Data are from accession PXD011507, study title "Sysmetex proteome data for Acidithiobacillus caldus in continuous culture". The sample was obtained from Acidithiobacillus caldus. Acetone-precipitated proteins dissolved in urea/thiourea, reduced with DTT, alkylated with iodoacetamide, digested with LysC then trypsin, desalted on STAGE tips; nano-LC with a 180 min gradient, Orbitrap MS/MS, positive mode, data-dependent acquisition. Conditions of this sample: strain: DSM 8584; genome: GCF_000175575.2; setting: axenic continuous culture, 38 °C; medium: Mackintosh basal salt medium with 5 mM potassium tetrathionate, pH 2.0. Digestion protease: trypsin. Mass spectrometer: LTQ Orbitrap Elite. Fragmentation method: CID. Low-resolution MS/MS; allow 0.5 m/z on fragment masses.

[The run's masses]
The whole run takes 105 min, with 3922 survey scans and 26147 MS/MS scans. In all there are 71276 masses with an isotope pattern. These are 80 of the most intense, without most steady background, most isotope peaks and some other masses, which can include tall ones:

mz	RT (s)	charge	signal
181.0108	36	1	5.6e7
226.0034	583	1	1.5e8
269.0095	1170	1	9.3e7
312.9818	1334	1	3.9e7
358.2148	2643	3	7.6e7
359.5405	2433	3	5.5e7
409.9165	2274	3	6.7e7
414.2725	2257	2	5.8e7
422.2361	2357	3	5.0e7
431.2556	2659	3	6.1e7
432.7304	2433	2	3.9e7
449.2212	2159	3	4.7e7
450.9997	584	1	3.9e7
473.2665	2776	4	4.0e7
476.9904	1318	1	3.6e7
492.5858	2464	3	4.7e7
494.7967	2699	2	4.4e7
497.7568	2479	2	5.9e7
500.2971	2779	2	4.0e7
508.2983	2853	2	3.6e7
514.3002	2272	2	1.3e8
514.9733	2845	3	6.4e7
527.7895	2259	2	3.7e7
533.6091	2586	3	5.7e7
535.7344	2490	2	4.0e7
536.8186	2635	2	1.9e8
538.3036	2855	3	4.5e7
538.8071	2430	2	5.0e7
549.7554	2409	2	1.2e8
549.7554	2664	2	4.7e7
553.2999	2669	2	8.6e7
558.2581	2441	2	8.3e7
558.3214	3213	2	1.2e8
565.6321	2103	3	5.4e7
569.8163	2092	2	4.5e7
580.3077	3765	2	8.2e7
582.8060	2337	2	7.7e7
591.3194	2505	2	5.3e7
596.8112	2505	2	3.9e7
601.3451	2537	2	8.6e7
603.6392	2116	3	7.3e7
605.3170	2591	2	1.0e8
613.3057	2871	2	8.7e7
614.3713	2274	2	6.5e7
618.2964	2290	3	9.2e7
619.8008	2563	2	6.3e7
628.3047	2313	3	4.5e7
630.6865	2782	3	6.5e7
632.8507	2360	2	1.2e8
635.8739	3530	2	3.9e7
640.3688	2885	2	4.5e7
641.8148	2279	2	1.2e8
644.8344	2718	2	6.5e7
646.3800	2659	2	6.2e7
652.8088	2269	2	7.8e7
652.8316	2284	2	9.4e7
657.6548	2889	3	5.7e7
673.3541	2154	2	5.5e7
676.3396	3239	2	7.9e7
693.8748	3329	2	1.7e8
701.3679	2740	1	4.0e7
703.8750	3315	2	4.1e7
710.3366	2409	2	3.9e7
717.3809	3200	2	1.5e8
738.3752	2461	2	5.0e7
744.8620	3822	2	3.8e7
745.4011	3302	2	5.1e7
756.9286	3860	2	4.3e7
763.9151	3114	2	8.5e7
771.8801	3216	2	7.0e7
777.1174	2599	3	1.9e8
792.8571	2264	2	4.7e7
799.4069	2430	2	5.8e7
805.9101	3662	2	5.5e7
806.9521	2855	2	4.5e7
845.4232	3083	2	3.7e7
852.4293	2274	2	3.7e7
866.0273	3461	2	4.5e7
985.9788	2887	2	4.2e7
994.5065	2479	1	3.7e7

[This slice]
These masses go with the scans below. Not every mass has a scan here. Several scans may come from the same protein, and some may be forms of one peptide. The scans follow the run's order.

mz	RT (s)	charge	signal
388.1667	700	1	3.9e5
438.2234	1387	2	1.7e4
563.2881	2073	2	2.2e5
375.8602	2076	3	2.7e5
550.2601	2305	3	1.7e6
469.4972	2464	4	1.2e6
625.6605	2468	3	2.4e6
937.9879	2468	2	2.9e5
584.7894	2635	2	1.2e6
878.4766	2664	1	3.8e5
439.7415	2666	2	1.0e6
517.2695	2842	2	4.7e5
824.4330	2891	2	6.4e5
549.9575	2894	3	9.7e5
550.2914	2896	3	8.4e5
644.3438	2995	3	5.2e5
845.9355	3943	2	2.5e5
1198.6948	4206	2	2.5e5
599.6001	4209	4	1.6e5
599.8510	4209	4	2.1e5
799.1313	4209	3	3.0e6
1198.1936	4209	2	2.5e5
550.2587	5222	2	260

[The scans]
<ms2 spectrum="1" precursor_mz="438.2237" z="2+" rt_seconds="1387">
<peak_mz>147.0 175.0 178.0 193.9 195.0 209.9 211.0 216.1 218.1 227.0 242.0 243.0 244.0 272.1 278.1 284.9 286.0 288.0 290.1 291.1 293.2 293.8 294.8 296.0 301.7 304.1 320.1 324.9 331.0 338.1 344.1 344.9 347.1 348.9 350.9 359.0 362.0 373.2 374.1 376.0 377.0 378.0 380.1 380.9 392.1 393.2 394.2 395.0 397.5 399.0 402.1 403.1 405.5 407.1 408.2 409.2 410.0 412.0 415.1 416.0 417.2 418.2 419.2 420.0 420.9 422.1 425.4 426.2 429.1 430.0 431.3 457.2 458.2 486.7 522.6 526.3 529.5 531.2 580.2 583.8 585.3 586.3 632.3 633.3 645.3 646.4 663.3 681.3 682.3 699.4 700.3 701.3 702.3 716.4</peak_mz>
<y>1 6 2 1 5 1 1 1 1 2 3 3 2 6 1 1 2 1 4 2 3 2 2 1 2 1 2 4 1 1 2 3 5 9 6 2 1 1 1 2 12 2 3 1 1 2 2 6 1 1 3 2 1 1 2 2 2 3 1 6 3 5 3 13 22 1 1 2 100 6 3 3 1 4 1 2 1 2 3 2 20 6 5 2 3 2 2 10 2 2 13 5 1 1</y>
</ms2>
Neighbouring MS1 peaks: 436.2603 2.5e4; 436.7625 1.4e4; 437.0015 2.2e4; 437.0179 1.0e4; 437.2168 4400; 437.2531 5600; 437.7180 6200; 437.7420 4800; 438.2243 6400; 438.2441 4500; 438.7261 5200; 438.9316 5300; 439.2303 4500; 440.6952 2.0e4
Proposed peptide: (carb)-ISWVGDR (0.90)
Marked peaks: y1 at 175.0; y2 at 290.1; y3 at 347.1; y5 at 632.3; y2-H2O at 272.1; a3 at 402.1; p-H2O++ at 429.1; y5 M+1 at 633.3

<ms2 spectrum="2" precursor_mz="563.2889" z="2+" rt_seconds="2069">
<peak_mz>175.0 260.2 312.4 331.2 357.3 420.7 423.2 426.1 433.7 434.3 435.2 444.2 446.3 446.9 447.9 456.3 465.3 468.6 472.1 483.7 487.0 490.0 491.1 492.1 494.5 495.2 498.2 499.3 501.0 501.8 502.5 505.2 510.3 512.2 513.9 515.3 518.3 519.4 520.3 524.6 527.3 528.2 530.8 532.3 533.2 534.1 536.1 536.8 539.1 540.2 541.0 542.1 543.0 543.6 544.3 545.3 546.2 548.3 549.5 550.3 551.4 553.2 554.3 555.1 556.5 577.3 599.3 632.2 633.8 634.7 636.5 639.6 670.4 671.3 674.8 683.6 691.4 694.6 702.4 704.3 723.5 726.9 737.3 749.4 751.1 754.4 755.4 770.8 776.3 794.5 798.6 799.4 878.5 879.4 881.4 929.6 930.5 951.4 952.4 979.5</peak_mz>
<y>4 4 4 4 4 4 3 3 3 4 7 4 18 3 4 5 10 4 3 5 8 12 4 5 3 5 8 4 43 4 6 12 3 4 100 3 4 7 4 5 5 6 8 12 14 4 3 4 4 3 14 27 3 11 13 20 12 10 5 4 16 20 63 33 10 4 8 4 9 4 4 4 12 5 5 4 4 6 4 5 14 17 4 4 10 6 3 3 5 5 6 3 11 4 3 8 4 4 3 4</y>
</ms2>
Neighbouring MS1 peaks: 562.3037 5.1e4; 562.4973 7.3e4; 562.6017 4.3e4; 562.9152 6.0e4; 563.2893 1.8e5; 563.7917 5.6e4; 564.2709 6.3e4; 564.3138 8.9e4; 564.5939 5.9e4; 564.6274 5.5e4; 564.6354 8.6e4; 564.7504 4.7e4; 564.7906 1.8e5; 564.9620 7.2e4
Proposed peptide: VPMQATWHR (0.98)
Marked peaks: y1 at 175.0; y3 at 498.2; y4 at 599.3; y5 at 670.4; y7 at 929.6; y7++ at 465.3; y8++ at 513.9; b4 at 456.3; b5 at 527.3; b8 at 951.4; b5-NH3 at 510.3; p-H2O++ at 554.3; y5 M+1 at 671.3; y7 M+1 at 930.5

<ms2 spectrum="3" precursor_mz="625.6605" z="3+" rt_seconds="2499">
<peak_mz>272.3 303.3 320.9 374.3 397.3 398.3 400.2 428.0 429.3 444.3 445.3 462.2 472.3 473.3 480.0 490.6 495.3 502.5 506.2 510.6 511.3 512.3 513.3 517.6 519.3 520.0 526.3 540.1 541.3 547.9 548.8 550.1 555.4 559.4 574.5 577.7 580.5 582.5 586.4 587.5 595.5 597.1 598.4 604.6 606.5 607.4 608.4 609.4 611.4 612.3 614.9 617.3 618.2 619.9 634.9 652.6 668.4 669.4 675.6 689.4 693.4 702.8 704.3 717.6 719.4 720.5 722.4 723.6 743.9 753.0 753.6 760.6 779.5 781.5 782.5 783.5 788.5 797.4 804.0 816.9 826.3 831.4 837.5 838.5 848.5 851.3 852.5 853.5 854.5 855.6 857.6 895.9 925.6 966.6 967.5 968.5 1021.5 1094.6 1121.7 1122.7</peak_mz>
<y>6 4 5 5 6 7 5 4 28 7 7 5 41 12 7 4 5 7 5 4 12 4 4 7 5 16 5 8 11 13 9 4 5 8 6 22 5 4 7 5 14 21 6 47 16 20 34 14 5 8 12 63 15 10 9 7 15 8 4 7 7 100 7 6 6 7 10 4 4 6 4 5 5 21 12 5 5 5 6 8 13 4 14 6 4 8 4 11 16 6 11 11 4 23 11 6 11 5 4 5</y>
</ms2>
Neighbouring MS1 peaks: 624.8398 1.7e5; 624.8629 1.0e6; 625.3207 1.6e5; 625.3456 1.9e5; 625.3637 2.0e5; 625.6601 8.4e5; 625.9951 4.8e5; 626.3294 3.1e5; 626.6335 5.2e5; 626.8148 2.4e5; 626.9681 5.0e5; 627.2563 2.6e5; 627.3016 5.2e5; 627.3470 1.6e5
Proposed peptide: AERDPVLKEDDYGLVR (0.99)
Marked peaks: y4 at 444.3; y5 at 607.4; y6 at 722.4; y7 at 837.5; y8 at 966.6; y9 at 1094.6; y9++ at 547.9; y10++ at 604.6; y12++ at 702.8; b4 at 472.3; b6 at 668.4; b7 at 781.5; b9++ at 520.0; b10++ at 577.7; b11++ at 634.9; y10-H2O++ at 595.5; p-H2O+++ at 619.9; b4 M+1 at 473.3; b6 M+1 at 669.4; y6 M+1 at 723.6; b7 M+1 at 782.5; y7 M+1 at 838.5; y8 M+1 at 967.5

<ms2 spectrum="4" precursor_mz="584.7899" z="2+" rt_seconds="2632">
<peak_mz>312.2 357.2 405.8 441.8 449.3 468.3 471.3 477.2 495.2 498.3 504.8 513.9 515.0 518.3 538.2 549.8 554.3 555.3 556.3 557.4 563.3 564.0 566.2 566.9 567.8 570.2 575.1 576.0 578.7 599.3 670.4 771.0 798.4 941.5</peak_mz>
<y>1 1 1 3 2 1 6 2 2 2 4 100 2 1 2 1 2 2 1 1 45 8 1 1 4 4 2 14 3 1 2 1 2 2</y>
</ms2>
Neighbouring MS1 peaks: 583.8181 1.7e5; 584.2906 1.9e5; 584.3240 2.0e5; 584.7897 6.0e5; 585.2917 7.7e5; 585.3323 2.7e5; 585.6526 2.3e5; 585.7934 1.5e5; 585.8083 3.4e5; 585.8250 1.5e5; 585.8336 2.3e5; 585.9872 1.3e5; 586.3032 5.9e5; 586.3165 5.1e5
Proposed peptide: (carb)-VPMQATWHR (0.85)
Marked peaks: y8++ at 513.9; b5 at 570.2; y8-H2O++ at 504.8; a4 at 471.3; p-H2O++ at 576.0

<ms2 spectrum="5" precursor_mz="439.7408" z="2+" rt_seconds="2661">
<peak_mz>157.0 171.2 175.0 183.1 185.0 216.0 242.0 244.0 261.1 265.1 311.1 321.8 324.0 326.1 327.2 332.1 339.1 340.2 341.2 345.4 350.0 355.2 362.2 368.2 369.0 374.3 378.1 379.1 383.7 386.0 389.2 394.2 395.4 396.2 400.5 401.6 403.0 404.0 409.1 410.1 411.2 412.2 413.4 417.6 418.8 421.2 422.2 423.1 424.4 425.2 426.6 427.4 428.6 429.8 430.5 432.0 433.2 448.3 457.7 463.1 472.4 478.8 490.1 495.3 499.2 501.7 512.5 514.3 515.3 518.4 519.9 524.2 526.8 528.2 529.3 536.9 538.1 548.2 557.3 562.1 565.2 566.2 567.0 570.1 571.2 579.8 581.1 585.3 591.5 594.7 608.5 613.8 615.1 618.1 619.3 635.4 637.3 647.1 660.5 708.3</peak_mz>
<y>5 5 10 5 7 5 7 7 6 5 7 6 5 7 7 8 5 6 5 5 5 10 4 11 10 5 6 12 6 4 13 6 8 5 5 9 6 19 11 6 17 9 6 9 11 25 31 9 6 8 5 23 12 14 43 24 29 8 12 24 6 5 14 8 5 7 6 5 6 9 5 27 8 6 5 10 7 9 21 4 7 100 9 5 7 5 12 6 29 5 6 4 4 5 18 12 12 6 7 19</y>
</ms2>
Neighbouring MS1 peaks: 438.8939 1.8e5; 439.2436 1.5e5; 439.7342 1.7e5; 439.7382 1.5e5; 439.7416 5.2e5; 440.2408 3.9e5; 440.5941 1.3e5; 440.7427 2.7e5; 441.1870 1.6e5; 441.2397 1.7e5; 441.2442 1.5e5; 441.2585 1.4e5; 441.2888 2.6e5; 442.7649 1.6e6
Proposed peptide: GLALDSFR (0.99)
Marked peaks: y1 at 175.0; y3 at 409.1; y4 at 524.2; y5 at 637.3; y6 at 708.3; b2 at 171.2; b4 at 355.2; b6 at 557.3; y5-H2O at 619.3; p-H2O++ at 430.5

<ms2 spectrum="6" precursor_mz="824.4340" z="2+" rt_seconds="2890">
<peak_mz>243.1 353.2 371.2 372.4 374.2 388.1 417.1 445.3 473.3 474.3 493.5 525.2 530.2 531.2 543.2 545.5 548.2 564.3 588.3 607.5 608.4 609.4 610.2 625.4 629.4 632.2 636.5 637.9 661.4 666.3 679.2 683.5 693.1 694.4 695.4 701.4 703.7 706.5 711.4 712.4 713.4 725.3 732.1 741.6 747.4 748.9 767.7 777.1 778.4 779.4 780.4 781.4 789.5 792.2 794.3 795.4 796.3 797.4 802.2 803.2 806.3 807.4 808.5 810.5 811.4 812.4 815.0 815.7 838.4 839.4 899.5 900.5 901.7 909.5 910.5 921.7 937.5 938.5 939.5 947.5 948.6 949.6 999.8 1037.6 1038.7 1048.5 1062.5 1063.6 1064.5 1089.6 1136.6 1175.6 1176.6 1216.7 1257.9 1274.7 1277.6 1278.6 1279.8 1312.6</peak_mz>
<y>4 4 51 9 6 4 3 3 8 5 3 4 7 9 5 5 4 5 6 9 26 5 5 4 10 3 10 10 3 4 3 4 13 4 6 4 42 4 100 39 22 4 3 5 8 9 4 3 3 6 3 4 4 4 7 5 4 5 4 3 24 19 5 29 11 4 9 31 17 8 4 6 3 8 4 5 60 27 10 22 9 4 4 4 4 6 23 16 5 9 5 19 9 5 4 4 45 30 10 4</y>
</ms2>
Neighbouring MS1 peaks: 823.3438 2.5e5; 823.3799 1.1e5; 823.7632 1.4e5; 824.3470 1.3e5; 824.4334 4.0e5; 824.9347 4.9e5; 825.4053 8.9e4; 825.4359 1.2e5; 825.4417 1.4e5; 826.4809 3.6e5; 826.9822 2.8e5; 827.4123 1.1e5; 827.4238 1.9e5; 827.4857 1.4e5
Proposed peptide: IEMVIDHVPAGDPVR (0.99)
Marked peaks: y3 at 371.2; y5 at 543.2; y7 at 711.4; y8 at 810.5; y9 at 947.5; y10 at 1062.5; y11 at 1175.6; y11++ at 588.3; y12 at 1274.7; y12++ at 637.9; y13++ at 703.7; b2 at 243.1; b3 at 374.2; b4 at 473.3; b6 at 701.4; b7 at 838.4; b8 at 937.5; b12 at 1277.6; y3-H2O at 353.2; y5-H2O at 525.2; a4 at 445.3; p-H2O++ at 815.7; y3 M+1 at 372.4; y7 M+1 at 712.4; y8 M+1 at 811.4; b7 M+1 at 839.4; b8 M+1 at 938.5; y9 M+1 at 948.6; y10 M+1 at 1063.6; y11 M+1 at 1176.6; b12 M+1 at 1278.6

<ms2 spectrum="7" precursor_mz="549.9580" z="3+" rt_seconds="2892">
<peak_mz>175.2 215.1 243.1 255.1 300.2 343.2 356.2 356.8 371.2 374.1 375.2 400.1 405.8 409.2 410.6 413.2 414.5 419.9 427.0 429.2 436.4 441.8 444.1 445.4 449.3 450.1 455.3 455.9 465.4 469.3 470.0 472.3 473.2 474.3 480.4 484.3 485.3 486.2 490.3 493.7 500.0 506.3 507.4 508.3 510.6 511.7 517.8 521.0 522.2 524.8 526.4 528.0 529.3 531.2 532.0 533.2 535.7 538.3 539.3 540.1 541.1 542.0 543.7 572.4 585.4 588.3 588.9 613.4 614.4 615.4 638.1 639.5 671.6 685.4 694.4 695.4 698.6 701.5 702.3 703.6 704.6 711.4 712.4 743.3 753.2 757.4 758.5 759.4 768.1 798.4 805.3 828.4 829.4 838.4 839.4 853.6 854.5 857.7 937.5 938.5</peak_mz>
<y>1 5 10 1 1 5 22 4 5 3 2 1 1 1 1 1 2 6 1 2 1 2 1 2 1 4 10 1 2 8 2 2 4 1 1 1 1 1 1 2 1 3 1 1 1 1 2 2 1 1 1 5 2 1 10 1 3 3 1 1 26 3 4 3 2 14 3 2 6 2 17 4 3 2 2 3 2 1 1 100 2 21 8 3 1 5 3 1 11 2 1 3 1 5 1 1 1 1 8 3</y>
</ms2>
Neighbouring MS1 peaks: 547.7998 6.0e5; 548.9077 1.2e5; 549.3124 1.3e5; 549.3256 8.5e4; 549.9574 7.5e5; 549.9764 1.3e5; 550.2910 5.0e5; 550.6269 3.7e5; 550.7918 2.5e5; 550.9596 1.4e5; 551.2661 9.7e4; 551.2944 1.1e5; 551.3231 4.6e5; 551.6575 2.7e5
Same neutral mass as scan 6, at another charge and at about the same time. Shared peaks include scan 6's b4, b7, b8, y3, y7, y11++, y12++ and y13++.
Proposed peptide: IEMVIDHVPAGDPVR (0.99)
Marked peaks: y3 at 371.2; y6 at 614.4; y7 at 711.4; y10++ at 532.0; y11++ at 588.3; y12++ at 638.1; y13++ at 703.6; y14++ at 768.1; b2 at 243.1; b3 at 374.1; b4 at 473.2; b7 at 838.4; b8 at 937.5; b12++ at 639.5; b4-H2O at 455.3; a2 at 215.1; y7++ or b3-H2O at 356.2; b4 M+1 at 474.3; y6 M+1 at 615.4; y7 M+1 at 712.4; b7 M+1 at 839.4; b8 M+1 at 938.5

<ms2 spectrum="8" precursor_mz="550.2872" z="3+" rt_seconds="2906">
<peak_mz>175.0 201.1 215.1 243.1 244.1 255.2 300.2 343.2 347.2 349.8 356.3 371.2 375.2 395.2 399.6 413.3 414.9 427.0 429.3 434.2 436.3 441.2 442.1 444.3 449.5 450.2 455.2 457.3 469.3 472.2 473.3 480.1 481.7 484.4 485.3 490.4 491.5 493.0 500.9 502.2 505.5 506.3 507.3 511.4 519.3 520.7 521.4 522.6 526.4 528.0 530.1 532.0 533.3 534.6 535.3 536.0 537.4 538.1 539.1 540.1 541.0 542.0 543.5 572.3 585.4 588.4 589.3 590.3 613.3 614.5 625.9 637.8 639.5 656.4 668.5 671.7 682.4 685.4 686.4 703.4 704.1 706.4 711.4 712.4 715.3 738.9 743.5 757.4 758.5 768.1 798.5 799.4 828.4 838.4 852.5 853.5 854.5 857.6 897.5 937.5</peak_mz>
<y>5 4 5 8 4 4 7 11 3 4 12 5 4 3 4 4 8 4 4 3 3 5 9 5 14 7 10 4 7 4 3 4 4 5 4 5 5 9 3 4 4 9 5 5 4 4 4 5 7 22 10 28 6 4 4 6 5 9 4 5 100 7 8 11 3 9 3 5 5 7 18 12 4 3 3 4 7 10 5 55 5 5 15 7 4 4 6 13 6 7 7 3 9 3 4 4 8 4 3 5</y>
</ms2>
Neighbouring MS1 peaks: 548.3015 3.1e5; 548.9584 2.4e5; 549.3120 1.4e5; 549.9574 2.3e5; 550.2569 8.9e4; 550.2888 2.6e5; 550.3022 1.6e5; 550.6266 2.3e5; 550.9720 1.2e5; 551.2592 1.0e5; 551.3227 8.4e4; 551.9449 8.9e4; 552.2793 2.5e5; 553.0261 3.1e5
Proposed peptide: IEMVIDHVPAGDPVR via the M+1 peak (0.90)
Marked peaks: y3 at 371.2; y7 at 711.4; y10++ at 532.0; y11++ at 588.4; y12++ at 637.8; y13++ at 703.4; b7 at 838.4; b8 at 937.5; b4-H2O at 455.2; y7++ or b3-H2O at 356.3; y7 M+1 at 712.4

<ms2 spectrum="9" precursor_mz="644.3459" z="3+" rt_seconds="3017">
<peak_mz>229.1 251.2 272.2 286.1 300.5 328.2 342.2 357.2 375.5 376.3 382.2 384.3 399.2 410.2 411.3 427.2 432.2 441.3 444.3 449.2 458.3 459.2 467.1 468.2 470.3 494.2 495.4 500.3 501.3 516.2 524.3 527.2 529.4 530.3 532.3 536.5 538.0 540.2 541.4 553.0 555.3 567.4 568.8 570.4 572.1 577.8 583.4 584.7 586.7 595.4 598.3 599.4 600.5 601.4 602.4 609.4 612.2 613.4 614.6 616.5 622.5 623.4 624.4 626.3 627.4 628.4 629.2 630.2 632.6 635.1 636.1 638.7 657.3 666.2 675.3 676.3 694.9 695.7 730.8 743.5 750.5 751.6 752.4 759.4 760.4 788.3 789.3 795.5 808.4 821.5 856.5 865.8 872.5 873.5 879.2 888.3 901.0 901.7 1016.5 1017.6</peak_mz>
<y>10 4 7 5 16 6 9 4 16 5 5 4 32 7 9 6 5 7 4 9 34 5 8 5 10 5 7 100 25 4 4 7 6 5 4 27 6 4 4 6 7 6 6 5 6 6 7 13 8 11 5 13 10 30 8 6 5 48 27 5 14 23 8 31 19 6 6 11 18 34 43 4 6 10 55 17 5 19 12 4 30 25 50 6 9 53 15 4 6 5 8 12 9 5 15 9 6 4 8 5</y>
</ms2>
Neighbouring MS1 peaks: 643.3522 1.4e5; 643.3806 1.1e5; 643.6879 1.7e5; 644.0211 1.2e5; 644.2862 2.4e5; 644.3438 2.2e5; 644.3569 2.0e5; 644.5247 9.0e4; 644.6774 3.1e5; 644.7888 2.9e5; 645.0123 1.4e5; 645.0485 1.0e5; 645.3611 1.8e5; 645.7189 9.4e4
Proposed peptide: LSRDEGTIWSGEGVLRR (0.99)
Marked peaks: y13++ at 730.8; y14++ at 788.3; y15++ at 865.8; b3 at 357.2; b5 at 601.4; b7 at 759.4; b8 at 872.5; b16++ at 879.2; y10++ or b16+++ at 586.7; y12++ or b12++ at 666.2; b5 M+1 at 602.4

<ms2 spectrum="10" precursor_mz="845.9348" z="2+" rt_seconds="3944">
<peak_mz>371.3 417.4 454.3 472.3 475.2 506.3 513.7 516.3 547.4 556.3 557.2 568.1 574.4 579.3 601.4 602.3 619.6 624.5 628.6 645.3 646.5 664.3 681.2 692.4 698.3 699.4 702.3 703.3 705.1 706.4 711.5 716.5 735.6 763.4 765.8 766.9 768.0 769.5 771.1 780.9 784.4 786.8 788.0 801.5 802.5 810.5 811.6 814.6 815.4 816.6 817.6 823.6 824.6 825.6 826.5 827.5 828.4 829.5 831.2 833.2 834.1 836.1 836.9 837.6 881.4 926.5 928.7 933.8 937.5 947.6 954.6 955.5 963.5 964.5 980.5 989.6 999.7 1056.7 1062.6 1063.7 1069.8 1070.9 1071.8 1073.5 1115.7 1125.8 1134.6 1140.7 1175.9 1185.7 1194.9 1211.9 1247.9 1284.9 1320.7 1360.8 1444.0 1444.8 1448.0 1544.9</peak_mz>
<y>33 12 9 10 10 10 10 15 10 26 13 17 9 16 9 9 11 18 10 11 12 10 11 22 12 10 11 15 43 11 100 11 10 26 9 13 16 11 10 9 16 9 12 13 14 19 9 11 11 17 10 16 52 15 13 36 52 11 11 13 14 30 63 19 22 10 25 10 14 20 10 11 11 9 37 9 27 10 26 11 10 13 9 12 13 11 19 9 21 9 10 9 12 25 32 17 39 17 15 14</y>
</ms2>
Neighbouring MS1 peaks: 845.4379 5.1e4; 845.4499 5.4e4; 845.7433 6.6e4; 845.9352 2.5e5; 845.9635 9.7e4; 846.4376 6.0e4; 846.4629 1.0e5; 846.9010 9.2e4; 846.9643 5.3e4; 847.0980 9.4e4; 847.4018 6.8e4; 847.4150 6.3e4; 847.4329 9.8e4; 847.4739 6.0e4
Compared with scan 6, the neutral mass is about 43.00 Da heavier. Shared peaks include scan 6's y3, y7, y8, y9 and y10. Shifted by that mass: that scan's b3 to 417.4, b4 to 516.3, b7 to 881.4, b8 to 980.5, b12 to 1320.7.
Proposed peptide: (carb)-IEMVIDHVPAGDPVR (0.85)
Marked peaks: y3 at 371.3; y7 at 711.5; y8 at 810.5; y9 at 947.6; y10 at 1062.6; y14++ at 768.0; b3 at 417.4; b4 at 516.3; b7 at 881.4; b8 at 980.5; b12 at 1320.7; a5 at 601.4; a6 at 716.5; p-H2O++ at 836.9; y8 M+1 at 811.6; y10 M+1 at 1063.7

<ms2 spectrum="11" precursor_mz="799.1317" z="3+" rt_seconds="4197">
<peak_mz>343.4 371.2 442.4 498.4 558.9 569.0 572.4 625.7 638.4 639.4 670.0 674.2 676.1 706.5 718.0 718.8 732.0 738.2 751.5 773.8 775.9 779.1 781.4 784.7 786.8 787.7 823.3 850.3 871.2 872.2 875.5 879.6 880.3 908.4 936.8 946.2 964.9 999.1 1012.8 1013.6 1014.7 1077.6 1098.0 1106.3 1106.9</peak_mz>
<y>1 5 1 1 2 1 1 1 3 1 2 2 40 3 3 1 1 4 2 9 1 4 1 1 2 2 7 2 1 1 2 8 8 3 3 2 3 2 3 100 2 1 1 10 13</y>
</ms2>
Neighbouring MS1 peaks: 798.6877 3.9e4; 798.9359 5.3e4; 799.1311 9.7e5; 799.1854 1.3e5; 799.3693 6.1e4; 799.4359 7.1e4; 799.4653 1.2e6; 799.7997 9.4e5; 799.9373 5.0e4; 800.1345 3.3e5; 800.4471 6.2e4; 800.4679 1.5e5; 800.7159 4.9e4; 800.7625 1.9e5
Proposed peptide: ALGEPGILVAQTESPLLHAPLIR (0.99)
Marked peaks: y6 at 706.5; y13++ at 738.2; y14++ at 773.8; y15++ at 823.3; y16++ at 879.6; y18++ at 964.9; y19+++ at 676.1; y21++ at 1106.3; b4 at 371.2; b7 at 638.4; b7 M+1 at 639.4

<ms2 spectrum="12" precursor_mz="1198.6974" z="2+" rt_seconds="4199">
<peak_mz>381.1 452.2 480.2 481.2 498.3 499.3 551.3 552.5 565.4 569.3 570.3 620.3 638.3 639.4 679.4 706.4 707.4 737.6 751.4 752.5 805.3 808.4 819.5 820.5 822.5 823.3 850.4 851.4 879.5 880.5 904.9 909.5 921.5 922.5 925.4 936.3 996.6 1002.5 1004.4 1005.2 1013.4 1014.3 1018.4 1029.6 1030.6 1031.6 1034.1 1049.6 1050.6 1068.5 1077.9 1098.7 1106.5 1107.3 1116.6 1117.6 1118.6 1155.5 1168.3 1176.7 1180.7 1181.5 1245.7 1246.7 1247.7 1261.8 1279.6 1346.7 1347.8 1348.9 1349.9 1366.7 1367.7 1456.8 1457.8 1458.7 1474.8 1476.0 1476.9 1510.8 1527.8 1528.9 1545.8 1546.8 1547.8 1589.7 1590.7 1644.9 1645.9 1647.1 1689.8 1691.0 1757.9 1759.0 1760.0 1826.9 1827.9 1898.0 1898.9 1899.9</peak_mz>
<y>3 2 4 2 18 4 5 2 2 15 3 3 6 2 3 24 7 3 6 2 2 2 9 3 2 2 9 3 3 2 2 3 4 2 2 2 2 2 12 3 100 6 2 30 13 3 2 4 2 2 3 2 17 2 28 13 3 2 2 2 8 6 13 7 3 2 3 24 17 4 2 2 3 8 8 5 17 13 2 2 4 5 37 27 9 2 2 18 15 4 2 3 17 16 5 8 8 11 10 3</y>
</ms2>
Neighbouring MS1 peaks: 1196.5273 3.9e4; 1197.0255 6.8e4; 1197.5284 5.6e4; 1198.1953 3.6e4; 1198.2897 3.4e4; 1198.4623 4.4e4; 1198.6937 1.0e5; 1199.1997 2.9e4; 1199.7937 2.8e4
Proposed peptide: ALGEPGILVAQTESPLLHAPLIR via the M+1 peak (0.99)
Marked peaks: y4 at 498.3; y5 at 569.3; y6 at 706.4; y7 at 819.5; y9 at 1029.6; y10 at 1116.6; y11 at 1245.7; y12 at 1346.7; y13 at 1474.8; y14 at 1545.8; y15 at 1644.9; y16 at 1757.9; y16++ at 879.5; y19++ at 1013.4; y21++ at 1106.5; b7 at 638.3; b8 at 751.4; b9 at 850.4; b10 at 921.5; b11 at 1049.6; b13 at 1279.6; b14 at 1366.7; b17 at 1689.8; b18 at 1826.9; b19 at 1898.0; y4-H2O at 480.2; y5-H2O at 551.3; y10-H2O at 1098.7; y13-H2O at 1456.8; y13-NH3 at 1457.8; y14-H2O at 1527.8; y14-NH3 at 1528.9; b7-H2O at 620.3; b13-H2O at 1261.8; a9 at 822.5; y4 M+1 at 499.3; y5-H2O M+1 at 552.5; y5 M+1 at 570.3; b7 M+1 at 639.4; y6 M+1 at 707.4; b8 M+1 at 752.5; y7 M+1 at 820.5; b9 M+1 at 851.4; b10 M+1 at 922.5; y9 M+1 at 1030.6; b11 M+1 at 1050.6; y10 M+1 at 1117.6; y11 M+1 at 1246.7; y12 M+1 at 1347.8; y13-NH3 M+1 at 1458.7; y13 M+1 at 1476.0; y14 M+1 at 1546.8; y15 M+1 at 1645.9; b17 M+1 at 1691.0; y16 M+1 at 1759.0; b18 M+1 at 1827.9; b19 M+1 at 1898.9

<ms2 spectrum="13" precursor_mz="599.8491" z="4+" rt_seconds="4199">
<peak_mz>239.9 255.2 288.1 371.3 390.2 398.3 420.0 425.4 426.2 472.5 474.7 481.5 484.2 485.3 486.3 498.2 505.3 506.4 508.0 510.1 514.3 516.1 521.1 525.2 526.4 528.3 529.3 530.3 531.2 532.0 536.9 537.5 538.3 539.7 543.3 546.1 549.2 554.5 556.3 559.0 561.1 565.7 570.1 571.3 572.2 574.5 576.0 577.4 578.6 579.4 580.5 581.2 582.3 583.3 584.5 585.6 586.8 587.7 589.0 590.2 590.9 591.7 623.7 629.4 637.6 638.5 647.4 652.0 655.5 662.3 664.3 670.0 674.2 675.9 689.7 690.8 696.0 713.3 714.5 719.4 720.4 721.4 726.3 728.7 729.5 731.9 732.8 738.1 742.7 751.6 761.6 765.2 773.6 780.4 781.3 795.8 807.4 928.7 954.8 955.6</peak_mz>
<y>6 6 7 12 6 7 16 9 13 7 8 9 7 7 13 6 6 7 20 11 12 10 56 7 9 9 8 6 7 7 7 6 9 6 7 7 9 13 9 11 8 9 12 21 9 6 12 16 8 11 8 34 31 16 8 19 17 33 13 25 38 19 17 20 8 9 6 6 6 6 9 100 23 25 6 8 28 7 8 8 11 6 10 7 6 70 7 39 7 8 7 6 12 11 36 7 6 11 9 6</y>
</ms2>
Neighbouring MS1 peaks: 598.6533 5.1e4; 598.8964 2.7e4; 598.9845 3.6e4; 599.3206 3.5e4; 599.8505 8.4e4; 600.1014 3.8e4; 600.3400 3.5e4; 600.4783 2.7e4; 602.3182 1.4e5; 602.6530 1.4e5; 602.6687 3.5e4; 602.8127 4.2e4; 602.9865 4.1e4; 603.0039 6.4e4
Proposed peptide: ALGEPGILVAQTESPLLHAPLIR via the M+1 peak (0.35)
Marked peaks: y2 at 288.1; y4 at 498.2; y10++ at 559.0; y11++ at 623.7; y12++ at 674.2; y14++ at 773.6; b4 at 371.3; b7 at 638.5; b8 at 751.6; b12++ at 576.0; y13++ or y21+++ at 738.1

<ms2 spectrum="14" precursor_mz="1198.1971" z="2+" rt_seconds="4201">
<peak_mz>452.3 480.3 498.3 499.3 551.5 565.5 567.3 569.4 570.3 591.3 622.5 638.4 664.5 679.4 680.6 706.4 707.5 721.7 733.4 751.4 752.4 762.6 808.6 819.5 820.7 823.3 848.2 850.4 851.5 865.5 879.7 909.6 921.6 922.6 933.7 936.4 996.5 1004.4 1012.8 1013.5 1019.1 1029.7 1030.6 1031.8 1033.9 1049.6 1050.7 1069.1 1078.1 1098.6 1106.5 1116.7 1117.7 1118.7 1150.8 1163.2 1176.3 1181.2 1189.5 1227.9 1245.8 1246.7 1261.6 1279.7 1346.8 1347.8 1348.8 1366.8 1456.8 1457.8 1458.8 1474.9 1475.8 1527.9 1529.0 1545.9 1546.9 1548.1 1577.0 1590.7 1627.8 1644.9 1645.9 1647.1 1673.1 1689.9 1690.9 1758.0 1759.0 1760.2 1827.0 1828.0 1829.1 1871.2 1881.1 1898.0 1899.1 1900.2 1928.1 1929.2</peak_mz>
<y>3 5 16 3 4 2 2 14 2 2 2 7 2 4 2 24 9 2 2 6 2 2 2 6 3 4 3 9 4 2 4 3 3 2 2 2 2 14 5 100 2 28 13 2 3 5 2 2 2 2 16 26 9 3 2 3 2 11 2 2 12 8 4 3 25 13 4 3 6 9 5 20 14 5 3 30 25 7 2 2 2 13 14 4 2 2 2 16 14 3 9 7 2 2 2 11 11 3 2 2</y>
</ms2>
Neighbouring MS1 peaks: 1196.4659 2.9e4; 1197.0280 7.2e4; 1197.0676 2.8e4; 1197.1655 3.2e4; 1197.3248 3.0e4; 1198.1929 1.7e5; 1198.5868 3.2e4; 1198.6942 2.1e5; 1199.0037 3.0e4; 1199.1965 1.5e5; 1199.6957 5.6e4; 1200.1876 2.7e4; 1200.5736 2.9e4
The same neutral mass as scan 11, in a different charge state and at about the same time. Recurring here: that scan's b7, y6, y16++ and y21++.
Proposed peptide: ALGEPGILVAQTESPLLHAPLIR (0.99)
Marked peaks: y4 at 498.3; y5 at 569.4; y6 at 706.4; y7 at 819.5; y9 at 1029.7; y10 at 1116.7; y11 at 1245.8; y12 at 1346.8; y13 at 1474.9; y14 at 1545.9; y15 at 1644.9; y16 at 1758.0; y16++ at 879.7; y19++ at 1013.5; y21++ at 1106.5; b7 at 638.4; b8 at 751.4; b9 at 850.4; b10 at 921.6; b11 at 1049.6; b13 at 1279.7; b14 at 1366.8; b16 at 1577.0; b17 at 1689.9; b18 at 1827.0; b19 at 1898.0; y4-H2O at 480.3; y13-H2O at 1456.8; y13-NH3 at 1457.8; y14-H2O at 1527.9; b8-H2O at 733.4; b13-H2O at 1261.6; b19-NH3 at 1881.1; y4 M+1 at 499.3; y5 M+1 at 570.3; y6 M+1 at 707.5; b8 M+1 at 752.4; y7 M+1 at 820.7; b9 M+1 at 851.5; b10 M+1 at 922.6; y9 M+1 at 1030.6; b11 M+1 at 1050.7; y10 M+1 at 1117.7; y11 M+1 at 1246.7; y12 M+1 at 1347.8; y13-NH3 M+1 at 1458.8; y13 M+1 at 1475.8; y14-H2O M+1 at 1529.0; y14 M+1 at 1546.9; y15 M+1 at 1645.9; b17 M+1 at 1690.9; y16 M+1 at 1759.0; b18 M+1 at 1828.0; b19 M+1 at 1899.1

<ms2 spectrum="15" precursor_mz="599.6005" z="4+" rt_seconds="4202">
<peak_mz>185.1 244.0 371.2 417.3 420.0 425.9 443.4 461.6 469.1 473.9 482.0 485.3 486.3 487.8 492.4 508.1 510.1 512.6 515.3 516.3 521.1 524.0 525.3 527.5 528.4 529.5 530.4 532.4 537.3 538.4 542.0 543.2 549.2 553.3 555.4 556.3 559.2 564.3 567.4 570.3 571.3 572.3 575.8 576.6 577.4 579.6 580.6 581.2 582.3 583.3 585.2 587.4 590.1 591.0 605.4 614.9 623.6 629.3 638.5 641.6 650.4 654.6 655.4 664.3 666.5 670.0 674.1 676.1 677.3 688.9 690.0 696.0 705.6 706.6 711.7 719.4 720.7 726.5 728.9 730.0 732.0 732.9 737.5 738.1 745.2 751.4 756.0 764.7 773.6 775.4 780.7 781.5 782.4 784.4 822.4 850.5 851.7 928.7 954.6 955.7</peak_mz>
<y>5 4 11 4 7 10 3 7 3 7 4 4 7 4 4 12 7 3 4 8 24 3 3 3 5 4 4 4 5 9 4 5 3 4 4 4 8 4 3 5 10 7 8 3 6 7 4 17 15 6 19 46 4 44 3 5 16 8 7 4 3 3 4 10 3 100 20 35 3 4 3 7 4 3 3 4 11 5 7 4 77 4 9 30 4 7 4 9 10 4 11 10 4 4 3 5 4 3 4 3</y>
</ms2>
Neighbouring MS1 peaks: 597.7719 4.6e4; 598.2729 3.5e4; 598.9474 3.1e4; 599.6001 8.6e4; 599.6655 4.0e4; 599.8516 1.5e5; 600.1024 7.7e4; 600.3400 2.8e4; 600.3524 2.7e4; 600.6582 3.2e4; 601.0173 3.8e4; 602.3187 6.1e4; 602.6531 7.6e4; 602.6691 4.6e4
The same neutral mass as scan 11, in a different charge state and at about the same time. Recurring here: scan 11's b4, b7, y14++ and y19+++.
Proposed peptide: ALGEPGILVAQTESPLLHAPLIR (0.99)
Marked peaks: y11++ at 623.6; y12++ at 674.1; y14++ at 773.6; y19+++ at 676.1; b2 at 185.1; b4 at 371.2; b7 at 638.5; b8 at 751.4; b9 at 850.5; b9++ at 425.9; b12++ at 575.8; y14-H2O++ at 764.7; y19-H2O+++ at 670.0; y21-H2O+++ or b15++ at 732.0; y13++ or y21+++ at 738.1

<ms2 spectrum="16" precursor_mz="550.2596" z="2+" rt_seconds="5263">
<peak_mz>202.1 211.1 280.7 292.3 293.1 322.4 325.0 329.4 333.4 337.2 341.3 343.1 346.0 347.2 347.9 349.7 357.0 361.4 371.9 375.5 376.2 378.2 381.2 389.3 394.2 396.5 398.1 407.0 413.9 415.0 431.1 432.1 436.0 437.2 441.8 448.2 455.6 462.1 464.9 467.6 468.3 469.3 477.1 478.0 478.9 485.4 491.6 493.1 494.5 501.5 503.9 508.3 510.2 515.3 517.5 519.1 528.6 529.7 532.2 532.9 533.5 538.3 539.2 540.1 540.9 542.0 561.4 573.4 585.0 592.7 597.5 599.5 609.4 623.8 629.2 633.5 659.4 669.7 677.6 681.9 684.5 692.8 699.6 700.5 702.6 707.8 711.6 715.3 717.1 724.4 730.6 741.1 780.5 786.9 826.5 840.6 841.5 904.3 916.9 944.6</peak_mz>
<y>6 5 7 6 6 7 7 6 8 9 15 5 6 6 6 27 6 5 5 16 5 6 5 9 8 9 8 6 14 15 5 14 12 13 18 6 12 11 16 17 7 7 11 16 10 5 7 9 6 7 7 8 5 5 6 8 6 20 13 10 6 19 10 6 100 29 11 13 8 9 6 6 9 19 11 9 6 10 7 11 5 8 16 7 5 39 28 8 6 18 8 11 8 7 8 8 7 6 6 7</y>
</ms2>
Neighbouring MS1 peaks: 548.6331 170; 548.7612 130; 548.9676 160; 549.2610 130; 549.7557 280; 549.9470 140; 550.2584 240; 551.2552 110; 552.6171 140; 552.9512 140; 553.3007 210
Proposed peptide: unknown

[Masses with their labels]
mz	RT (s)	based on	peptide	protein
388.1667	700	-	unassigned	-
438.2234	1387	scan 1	(carb)-ISWVGDR	PilZ domain-containing protein (A0A1E7YS03)
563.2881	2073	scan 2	VPMQATWHR	PilZ domain-containing protein (A0A1E7YS03)
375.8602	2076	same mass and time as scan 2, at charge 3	VPMQATWHR	PilZ domain-containing protein (A0A1E7YS03)
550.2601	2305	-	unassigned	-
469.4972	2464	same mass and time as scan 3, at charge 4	AERDPVLKEDDYGLVR	PilZ domain-containing protein (A0A1E7YS03)
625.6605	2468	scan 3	AERDPVLKEDDYGLVR	PilZ domain-containing protein (A0A1E7YS03)
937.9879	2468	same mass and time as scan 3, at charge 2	AERDPVLKEDDYGLVR	PilZ domain-containing protein (A0A1E7YS03)
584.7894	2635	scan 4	(carb)-VPMQATWHR	PilZ domain-containing protein (A0A1E7YS03)
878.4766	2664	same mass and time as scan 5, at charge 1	GLALDSFR	speE
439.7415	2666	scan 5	GLALDSFR	speE
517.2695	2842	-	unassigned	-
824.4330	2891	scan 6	IEMVIDHVPAGDPVR	PilZ domain-containing protein (A0A1E7YS03)
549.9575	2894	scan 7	IEMVIDHVPAGDPVR	PilZ domain-containing protein (A0A1E7YS03)
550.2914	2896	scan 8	IEMVIDHVPAGDPVR via the M+1 peak	PilZ domain-containing protein (A0A1E7YS03)
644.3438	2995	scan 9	LSRDEGTIWSGEGVLRR	PilZ domain-containing protein (A0A1E7YS03)
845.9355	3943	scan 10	(carb)-IEMVIDHVPAGDPVR	PilZ domain-containing protein (A0A1E7YS03)
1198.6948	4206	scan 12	ALGEPGILVAQTESPLLHAPLIR via the M+1 peak	speE
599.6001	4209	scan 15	ALGEPGILVAQTESPLLHAPLIR	speE
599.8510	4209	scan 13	ALGEPGILVAQTESPLLHAPLIR via the M+1 peak (only a guess)	speE, if the peptide is right
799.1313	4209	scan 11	ALGEPGILVAQTESPLLHAPLIR	speE
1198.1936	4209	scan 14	ALGEPGILVAQTESPLLHAPLIR	speE
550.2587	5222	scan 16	unassigned	-

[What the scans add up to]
- Scans 1, 2, 3, 4, 6, 7, 8, 9 and 10: 5 peptides of PilZ domain-containing protein (BAE30_15055, A0A1E7YS03). These scans cover residues 26-40, 95-103 and 131-170 of its 207 residues.
- Scans 5, 11, 12, 14 and 15: 2 peptides of Polyamine aminopropyltransferase (speE, A0A1E7YTI1). These scans cover residues 182-204 and 241-248 of its 280 residues. Scan 13 may belong here too.